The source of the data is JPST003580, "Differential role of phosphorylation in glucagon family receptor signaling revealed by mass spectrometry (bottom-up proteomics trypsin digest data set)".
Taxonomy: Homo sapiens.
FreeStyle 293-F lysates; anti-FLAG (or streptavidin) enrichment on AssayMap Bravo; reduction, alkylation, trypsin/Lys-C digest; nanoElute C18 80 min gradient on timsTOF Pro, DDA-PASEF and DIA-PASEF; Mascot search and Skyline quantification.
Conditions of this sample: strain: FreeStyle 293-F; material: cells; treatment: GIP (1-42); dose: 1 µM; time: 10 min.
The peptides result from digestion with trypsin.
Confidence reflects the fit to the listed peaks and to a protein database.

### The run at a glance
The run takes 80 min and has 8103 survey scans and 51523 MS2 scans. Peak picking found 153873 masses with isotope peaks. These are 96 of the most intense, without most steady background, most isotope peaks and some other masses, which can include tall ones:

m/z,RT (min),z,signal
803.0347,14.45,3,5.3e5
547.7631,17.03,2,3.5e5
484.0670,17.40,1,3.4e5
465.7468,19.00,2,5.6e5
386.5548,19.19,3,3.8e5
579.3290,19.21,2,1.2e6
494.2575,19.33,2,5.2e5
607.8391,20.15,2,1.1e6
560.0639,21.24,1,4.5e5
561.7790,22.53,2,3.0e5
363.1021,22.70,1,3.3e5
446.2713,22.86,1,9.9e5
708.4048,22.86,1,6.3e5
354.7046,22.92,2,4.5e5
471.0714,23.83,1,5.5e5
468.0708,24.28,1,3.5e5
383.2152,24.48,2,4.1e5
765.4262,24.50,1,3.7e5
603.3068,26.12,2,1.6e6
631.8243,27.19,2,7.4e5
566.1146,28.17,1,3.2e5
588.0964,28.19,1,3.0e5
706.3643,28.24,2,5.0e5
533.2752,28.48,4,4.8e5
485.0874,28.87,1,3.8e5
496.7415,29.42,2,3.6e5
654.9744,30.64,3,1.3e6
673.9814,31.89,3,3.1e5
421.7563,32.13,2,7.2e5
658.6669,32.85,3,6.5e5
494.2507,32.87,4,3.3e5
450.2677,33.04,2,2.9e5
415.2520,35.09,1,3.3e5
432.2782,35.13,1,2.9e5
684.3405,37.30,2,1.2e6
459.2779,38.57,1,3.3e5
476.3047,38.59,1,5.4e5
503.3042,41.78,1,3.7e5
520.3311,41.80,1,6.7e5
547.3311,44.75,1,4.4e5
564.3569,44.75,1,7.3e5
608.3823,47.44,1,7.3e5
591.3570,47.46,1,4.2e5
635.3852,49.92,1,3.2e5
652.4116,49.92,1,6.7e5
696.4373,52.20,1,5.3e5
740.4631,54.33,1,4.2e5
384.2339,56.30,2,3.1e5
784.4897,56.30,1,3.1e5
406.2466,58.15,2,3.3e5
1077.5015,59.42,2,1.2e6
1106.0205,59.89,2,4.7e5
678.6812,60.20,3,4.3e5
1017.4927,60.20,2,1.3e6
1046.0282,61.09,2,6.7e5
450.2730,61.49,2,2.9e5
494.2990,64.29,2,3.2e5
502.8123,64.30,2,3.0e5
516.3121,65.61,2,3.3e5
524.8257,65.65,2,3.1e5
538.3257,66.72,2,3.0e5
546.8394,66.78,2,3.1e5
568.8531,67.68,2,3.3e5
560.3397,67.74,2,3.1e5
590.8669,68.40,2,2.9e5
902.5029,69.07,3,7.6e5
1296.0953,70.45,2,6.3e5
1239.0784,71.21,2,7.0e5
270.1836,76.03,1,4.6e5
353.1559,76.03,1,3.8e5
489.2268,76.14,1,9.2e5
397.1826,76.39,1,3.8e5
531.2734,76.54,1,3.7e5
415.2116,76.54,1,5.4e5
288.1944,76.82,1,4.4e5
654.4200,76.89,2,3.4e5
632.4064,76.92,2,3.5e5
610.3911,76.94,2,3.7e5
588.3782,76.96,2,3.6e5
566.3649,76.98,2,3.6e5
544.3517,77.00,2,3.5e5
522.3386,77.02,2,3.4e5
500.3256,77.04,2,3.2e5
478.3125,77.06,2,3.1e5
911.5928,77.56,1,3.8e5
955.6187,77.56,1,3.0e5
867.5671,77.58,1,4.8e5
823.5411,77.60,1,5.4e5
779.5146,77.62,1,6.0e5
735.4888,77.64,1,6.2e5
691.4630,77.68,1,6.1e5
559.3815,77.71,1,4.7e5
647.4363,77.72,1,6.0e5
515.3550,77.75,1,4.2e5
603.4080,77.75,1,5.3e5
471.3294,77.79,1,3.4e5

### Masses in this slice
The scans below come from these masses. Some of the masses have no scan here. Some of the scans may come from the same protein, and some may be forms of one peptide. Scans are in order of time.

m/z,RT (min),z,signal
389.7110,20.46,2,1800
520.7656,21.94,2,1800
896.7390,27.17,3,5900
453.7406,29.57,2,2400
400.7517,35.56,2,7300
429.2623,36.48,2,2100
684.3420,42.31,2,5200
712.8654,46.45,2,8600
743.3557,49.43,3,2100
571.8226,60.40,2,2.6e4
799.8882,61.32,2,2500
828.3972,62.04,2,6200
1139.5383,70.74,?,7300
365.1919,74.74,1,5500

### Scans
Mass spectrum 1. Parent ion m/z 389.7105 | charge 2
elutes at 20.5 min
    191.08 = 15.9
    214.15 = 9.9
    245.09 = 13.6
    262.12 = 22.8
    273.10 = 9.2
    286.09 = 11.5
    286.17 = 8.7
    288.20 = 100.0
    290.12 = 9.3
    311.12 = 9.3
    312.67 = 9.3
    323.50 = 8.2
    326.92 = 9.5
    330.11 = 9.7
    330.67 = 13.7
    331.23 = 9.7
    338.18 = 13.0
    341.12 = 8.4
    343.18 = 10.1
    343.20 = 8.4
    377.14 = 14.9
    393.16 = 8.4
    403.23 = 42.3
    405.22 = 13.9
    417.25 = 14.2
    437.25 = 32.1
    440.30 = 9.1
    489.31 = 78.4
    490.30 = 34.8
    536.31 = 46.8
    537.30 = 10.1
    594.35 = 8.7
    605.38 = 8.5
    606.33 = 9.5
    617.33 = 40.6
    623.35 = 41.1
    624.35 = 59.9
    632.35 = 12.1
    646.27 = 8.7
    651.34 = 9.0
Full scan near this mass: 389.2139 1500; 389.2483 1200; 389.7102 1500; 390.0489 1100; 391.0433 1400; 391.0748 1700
Assignments: no ion series assigned
ID: not identified

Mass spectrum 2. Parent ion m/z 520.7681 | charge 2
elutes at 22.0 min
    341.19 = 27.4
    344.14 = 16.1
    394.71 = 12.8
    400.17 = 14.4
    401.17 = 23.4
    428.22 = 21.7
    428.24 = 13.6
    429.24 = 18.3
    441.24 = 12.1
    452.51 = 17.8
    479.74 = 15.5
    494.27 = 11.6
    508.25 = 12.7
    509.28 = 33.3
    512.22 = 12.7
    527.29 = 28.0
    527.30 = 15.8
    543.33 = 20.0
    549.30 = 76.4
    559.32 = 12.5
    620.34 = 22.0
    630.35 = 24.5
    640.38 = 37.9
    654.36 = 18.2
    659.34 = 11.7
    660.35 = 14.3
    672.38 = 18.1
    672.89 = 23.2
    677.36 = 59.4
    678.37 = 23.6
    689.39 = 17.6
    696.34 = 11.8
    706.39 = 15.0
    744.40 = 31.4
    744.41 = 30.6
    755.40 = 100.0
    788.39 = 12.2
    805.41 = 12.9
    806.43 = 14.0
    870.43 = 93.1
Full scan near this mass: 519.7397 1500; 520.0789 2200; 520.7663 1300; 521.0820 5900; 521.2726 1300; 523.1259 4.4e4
Assignments:
* 341.19 = y3
* 344.14 = int(DDI)
* 401.17 = b3
* 428.22 = y4
* 509.28 = y5-H2O
* 527.29 = y5
* 640.38 = y6
* 755.40 = y7
* 870.43 = y8
ID: [+57.0215]-IDDIVSGHK [highly likely, 90%]
From: T-complex protein 1 subunit gamma (CCT3, P49368)

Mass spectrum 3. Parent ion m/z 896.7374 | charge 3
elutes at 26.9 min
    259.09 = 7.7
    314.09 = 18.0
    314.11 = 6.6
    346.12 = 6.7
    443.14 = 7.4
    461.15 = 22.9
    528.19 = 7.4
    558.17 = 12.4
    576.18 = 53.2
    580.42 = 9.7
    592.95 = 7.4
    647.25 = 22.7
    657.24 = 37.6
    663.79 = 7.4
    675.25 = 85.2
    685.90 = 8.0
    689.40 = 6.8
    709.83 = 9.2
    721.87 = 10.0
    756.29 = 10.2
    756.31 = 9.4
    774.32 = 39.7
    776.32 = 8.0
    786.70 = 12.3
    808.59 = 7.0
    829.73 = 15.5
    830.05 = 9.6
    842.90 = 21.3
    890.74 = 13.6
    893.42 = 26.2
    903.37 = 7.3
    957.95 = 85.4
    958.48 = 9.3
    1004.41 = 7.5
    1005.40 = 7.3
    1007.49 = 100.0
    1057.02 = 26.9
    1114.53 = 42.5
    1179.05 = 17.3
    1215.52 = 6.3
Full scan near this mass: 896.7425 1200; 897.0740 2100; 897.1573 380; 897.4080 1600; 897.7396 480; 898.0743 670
Assignments:
* 259.09 = int(EE)
* 314.09 = b3-H2O
* 443.14 = b4-H2O
* 461.15 = b4
* 558.17 = b5-H2O
* 576.18 = b5
* 647.25 = a6
* 657.24 = b6-H2O
* 675.25 = b6
* 756.31 = b7-H2O
* 774.32 = b7
* 842.90 = y14^2+
* 890.74 = parent-H2O^3+
* 893.42 = y15^2+
* 903.37 = b8
* 957.95 = y16^2+
* 1004.41 = b9
* 1007.49 = y17^2+
* 1057.02 = y18^2+
* 1114.53 = y19^2+
* 1179.05 = y20^2+
ID: DSEEDVVETPAVSHDEHTH[+57.0215]QEIK [less likely, 10%] / DSEEDVVETPAVSHDEH[+57.0215]THQEIK [less likely, 10%] / DSEEDVVETPAVSH[+57.0215]DEHTHQEIK [less likely, 10%]
The peaks do not settle the modification site.
From: Lipoamide acyltransferase component of branched-chain alpha-keto acid dehydrogenase complex, mitochondrial (DBT, P11182), if the peptide is right

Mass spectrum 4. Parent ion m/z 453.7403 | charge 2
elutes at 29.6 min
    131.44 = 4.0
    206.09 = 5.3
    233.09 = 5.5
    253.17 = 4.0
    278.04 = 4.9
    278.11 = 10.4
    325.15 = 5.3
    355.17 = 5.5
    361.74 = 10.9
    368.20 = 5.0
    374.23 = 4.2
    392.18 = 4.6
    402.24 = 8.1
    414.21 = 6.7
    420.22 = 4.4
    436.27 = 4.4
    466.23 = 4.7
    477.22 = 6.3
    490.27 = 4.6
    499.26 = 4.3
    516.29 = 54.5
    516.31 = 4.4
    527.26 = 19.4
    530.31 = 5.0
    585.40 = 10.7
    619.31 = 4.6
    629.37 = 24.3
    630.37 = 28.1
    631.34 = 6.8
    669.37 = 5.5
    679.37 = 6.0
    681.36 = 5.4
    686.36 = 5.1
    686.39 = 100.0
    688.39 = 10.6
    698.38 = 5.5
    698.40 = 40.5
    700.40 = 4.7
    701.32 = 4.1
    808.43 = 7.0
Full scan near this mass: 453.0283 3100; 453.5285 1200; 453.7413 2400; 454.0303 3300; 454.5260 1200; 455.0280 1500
Assignments:
* 278.11 = b2
* 402.24 = y3
* 499.26 = y4-NH3
* 516.29 = y4
* 629.37 = y5
* 669.37 = y6-NH3
* 686.39 = y6
ID: [+57.0215]-YGINNIR [highly likely, 85%]
From: Phenylalanine--tRNA ligase alpha subunit (FARSA, Q9Y285)

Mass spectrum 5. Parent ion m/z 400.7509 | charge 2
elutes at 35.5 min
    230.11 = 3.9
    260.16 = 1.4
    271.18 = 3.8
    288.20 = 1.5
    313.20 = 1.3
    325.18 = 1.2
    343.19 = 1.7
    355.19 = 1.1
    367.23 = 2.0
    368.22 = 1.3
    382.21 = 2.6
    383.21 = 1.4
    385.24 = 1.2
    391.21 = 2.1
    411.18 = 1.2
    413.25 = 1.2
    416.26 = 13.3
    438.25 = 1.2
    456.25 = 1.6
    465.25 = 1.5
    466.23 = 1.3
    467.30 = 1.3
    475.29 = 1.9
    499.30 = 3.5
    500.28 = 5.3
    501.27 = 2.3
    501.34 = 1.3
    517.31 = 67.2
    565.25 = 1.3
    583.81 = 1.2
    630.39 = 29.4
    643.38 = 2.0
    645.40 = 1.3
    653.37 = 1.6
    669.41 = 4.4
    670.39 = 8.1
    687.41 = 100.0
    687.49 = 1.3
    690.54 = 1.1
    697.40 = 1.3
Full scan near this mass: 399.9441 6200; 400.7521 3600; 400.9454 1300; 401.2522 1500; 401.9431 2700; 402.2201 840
Assignments:
* 271.18 = y2-NH3
* 288.20 = y2
* 367.23 = b4-H2O
* 385.24 = b4
* 416.26 = y3
* 499.30 = y4-H2O
* 500.28 = y4-NH3
* 517.31 = y4
* 630.39 = y5
* 669.41 = y6-H2O
* 670.39 = y6-NH3
* 687.41 = y6
ID: LGITQLR [almost certain, 99%]
From: Phenylalanine--tRNA ligase alpha subunit (FARSA, Q9Y285)

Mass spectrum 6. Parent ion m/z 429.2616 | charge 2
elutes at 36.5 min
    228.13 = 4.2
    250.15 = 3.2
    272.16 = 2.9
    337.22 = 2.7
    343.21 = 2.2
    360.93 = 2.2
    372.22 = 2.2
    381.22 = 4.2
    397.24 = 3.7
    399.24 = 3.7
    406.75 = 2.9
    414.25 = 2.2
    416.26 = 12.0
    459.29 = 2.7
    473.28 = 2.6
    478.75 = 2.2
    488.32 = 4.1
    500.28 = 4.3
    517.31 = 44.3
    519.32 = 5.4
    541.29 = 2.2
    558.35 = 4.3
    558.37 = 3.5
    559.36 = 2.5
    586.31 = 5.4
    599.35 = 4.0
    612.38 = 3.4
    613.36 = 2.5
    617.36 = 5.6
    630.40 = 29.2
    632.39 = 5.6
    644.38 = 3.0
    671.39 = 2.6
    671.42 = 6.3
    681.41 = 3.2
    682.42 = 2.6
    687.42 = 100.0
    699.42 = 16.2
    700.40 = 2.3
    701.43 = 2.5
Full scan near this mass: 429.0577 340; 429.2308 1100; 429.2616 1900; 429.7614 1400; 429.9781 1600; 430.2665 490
Compared with scan 5, the neutral mass is about 57.02 Da heavier. Shared peaks include scan 5's y3, y4, y5 and y6.
Assignments:
* 228.13 = b2
* 250.15 = y4-H2O^2+
* 272.16 = int(GIT)
* 399.24 = y3-NH3
* 416.26 = y3
* 500.28 = y4-NH3
* 517.31 = y4
* 612.38 = y5-H2O
* 613.36 = y5-NH3
* 630.40 = y5
* 687.42 = y6
ID: [+57.0215]-LGITQLR [highly likely, 85%]
From: Phenylalanine--tRNA ligase alpha subunit (FARSA, Q9Y285)

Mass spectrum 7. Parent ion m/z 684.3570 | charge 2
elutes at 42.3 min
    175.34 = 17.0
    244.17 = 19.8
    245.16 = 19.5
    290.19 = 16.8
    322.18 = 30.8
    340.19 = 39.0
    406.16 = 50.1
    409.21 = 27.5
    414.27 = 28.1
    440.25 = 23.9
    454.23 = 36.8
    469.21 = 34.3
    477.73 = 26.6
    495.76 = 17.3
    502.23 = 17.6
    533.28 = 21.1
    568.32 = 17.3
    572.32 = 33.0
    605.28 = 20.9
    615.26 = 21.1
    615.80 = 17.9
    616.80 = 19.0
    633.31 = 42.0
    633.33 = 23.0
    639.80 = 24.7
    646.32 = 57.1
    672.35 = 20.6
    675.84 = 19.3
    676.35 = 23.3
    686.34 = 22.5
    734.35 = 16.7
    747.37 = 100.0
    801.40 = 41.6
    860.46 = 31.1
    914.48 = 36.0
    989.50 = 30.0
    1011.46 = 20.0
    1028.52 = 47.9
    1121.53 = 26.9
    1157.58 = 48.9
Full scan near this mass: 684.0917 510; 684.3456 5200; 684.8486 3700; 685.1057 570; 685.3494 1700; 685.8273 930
Assignments:
* 244.17 = y2
* 340.19 = b3
* 414.27 = y4
* 454.23 = b4
* 672.35 = y6
* 675.84 = parent-NH3^2+
* 676.35 = parent-NH3^2+ 13C
* 801.40 = y7
* 914.48 = y8
* 1011.46 = b9
* 1028.52 = y9
* 1157.58 = y10
ID: PLENLEEEGLPK [almost certain, 99%]
From: 26S proteasome non-ATPase regulatory subunit 6 (PSMD6, Q15008)

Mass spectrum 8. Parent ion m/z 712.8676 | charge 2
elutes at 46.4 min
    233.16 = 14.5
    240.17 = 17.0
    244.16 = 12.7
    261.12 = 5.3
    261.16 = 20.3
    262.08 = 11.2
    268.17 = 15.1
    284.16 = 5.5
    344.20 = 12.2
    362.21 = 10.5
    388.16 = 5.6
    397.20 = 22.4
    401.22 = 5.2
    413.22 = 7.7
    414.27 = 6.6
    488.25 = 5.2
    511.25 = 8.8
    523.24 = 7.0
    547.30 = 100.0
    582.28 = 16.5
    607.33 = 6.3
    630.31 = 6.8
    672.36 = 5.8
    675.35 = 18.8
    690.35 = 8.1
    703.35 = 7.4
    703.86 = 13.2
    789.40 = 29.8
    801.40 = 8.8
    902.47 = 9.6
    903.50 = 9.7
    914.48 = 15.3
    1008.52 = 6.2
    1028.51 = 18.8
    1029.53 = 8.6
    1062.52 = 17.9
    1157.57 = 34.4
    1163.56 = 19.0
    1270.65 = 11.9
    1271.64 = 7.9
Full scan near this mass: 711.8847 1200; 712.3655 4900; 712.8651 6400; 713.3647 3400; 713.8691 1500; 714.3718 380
Compared with scan 7, the neutral mass is about 57.02 Da heavier. Shared peaks include that scan's y2, y4, y6, y7, y8, y9 and y10. Moved by the same mass: that scan's b3 to 397.20, b4 to 511.25.
Assignments:
* 240.17 = a2
* 244.16 = y2
* 268.17 = b2
* 397.20 = b3
* 414.27 = y4
* 511.25 = b4
* 672.36 = y6
* 703.86 = parent-H2O^2+
* 801.40 = y7
* 914.48 = y8
* 1028.51 = y9
* 1157.57 = y10
* 1163.56 = b10-H2O
* 1270.65 = y11
ID: [+57.0215]-PLENLEEEGLPK [highly likely, 85%]
From: 26S proteasome non-ATPase regulatory subunit 6 (PSMD6, Q15008)

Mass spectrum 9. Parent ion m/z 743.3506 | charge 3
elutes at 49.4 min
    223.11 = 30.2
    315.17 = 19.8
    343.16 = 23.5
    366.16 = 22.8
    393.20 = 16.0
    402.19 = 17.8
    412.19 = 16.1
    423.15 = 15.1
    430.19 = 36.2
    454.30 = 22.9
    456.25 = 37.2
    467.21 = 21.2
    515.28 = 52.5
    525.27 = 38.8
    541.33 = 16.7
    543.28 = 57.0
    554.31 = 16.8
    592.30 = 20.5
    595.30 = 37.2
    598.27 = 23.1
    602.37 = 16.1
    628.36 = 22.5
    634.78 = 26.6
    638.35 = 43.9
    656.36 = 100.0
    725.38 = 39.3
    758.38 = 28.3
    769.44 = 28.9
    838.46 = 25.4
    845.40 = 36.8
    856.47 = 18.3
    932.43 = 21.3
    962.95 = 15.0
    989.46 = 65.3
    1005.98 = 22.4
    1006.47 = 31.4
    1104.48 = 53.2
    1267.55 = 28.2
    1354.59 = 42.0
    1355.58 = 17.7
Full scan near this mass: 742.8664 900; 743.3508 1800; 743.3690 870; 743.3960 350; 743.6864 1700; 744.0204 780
Assignments: no ion series assigned
ID: none found

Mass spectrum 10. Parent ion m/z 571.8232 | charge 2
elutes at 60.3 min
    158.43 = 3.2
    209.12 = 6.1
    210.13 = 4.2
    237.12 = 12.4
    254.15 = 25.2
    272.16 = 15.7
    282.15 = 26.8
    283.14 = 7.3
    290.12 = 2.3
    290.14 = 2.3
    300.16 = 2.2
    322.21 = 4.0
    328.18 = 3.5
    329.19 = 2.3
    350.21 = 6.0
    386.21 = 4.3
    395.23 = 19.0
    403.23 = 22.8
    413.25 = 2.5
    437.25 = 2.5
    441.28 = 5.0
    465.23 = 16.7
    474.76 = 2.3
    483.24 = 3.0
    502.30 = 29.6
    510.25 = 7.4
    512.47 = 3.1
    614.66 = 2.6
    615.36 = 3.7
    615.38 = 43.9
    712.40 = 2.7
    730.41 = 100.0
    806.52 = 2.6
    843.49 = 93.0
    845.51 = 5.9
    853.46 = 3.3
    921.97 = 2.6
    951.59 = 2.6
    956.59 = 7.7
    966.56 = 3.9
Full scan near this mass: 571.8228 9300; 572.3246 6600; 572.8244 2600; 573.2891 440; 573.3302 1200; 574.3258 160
Assignments:
* 272.16 = a2
* 282.15 = b2-H2O
* 290.14 = y2
* 386.21 = y3-NH3
* 395.23 = b3-H2O
* 403.23 = y3
* 502.30 = y4
* 510.25 = b4-H2O
* 615.38 = y5
* 712.40 = y6-H2O
* 730.41 = y6
* 843.49 = y7
* 956.59 = y8
ID: [+57.0215]-EIIDLVLDR [about even, 55%] / E[+57.0215]IIDLVLDR [less likely, 30%]
The peaks do not settle the modification site.
From: Tubulin alpha-1A chain (TUBA1A, Q71U36) (or a close relative)

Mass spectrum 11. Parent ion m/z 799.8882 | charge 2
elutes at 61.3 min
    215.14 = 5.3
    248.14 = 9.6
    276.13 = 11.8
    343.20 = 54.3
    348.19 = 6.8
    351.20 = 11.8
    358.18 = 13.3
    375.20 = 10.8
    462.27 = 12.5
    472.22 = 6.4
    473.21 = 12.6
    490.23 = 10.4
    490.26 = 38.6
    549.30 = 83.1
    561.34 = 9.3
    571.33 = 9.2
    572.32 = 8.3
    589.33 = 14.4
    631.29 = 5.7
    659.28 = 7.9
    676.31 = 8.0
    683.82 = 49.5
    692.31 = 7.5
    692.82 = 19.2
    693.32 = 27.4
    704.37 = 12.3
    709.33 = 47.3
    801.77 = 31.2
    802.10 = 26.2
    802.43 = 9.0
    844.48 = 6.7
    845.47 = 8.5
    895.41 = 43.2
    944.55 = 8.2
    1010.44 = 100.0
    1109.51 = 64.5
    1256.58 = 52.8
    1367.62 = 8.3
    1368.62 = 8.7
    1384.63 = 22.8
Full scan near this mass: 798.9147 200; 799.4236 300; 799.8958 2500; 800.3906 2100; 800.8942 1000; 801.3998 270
Assignments:
* 215.14 = b2
* 248.14 = int(QF-CO)
* 276.13 = int(QF)
* 343.20 = b3
* 351.20 = y3
* 375.20 = int(QFV)
* 462.27 = a4
* 490.23 = int(QFVD)
* 490.26 = b4
* 549.30 = y5
* 561.34 = a5
* 571.33 = b5-H2O
* 589.33 = b5
* 683.82 = y11-H2O^2+
* 692.31 = y6-NH3
* 692.82 = y11^2+
* 693.32 = y11^2+ 13C
* 704.37 = b6
* 709.33 = y6
* 895.41 = y7
* 1010.44 = y8
* 1109.51 = y9
* 1256.58 = y10
* 1367.62 = y11-NH3
* 1368.62 = y11-NH3 13C
* 1384.63 = y11
ID: TIQFVDWC[+57.0215]PTGFK [almost certain, 99%]
From: Tubulin alpha-1A chain (TUBA1A, Q71U36) (or a close relative)

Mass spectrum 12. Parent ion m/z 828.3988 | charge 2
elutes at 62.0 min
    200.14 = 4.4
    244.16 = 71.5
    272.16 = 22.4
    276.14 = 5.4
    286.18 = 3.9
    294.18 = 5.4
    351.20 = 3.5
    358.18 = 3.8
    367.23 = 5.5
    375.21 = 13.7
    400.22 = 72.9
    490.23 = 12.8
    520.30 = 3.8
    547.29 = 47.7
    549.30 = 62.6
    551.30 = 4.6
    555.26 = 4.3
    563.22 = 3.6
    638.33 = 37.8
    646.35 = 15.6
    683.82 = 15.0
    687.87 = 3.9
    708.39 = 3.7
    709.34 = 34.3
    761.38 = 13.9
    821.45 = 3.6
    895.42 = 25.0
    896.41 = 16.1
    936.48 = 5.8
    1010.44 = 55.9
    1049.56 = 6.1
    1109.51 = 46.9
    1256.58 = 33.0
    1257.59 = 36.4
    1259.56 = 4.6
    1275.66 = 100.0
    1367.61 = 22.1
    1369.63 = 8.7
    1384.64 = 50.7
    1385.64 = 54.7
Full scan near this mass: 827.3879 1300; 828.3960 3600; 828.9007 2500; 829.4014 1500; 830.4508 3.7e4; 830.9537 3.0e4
Against scan 11, the neutral mass is about 57.02 Da heavier. Shared peaks include that scan's y3, y5, y6, y7, y8, y9, y10 and y11. Shifted by that mass: scan 11's b2 to 272.16, b3 to 400.22, b4 to 547.29, b5 to 646.35, b6 to 761.38.
Assignments:
* 244.16 = a2
* 272.16 = b2
* 294.18 = y2
* 351.20 = y3
* 400.22 = b3
* 490.23 = int(QFVD)
* 547.29 = b4
* 549.30 = y5
* 555.26 = y9^2+
* 646.35 = b5
* 683.82 = y11-H2O^2+
* 709.34 = y6
* 761.38 = b6
* 895.42 = y7
* 1010.44 = y8
* 1109.51 = y9
* 1256.58 = y10
* 1257.59 = y10 13C
* 1367.61 = y11-NH3
* 1384.64 = y11
* 1385.64 = y11 13C
ID: [+57.0215]-TIQFVDWC[+57.0215]PTGFK [more likely than not, 70%]
From: Tubulin alpha-1A chain (TUBA1A, Q71U36) (or a close relative), if the peptide is right

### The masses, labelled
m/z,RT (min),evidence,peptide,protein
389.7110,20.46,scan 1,unknown,-
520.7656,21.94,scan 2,[+57.0215]-IDDIVSGHK,CCT3
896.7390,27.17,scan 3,DSEEDVVETPAVSHDEHTH[+57.0215]QEIK (only a guess),"DBT, if the peptide is right"
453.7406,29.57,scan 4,[+57.0215]-YGINNIR,FARSA
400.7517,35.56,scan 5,LGITQLR,FARSA
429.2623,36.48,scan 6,[+57.0215]-LGITQLR,FARSA
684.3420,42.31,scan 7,PLENLEEEGLPK,PSMD6
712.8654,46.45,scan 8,[+57.0215]-PLENLEEEGLPK,PSMD6
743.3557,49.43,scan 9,unknown,-
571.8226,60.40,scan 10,[+57.0215]-EIIDLVLDR (site uncertain),TUBA1A (or a close relative)
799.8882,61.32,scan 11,TIQFVDWC[+57.0215]PTGFK,TUBA1A (or a close relative)
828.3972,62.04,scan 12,[+57.0215]-TIQFVDWC[+57.0215]PTGFK (uncertain),"TUBA1A (or a close relative), if the peptide is right"
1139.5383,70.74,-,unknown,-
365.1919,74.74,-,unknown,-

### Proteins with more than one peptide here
- Scans 4, 5 and 6: 2 peptides of Phenylalanine--tRNA ligase alpha subunit (FARSA, Q9Y285). These scans cover residues 398-404 and 469-475 of its 508 residues.
- Scans 10 and 11: 2 peptides of Tubulin alpha-1A chain (TUBA1A, Q71U36). These scans cover residues 113-121 and 340-352 of its 451 residues. Each could also come from a close relative. Scan 12 may belong here too.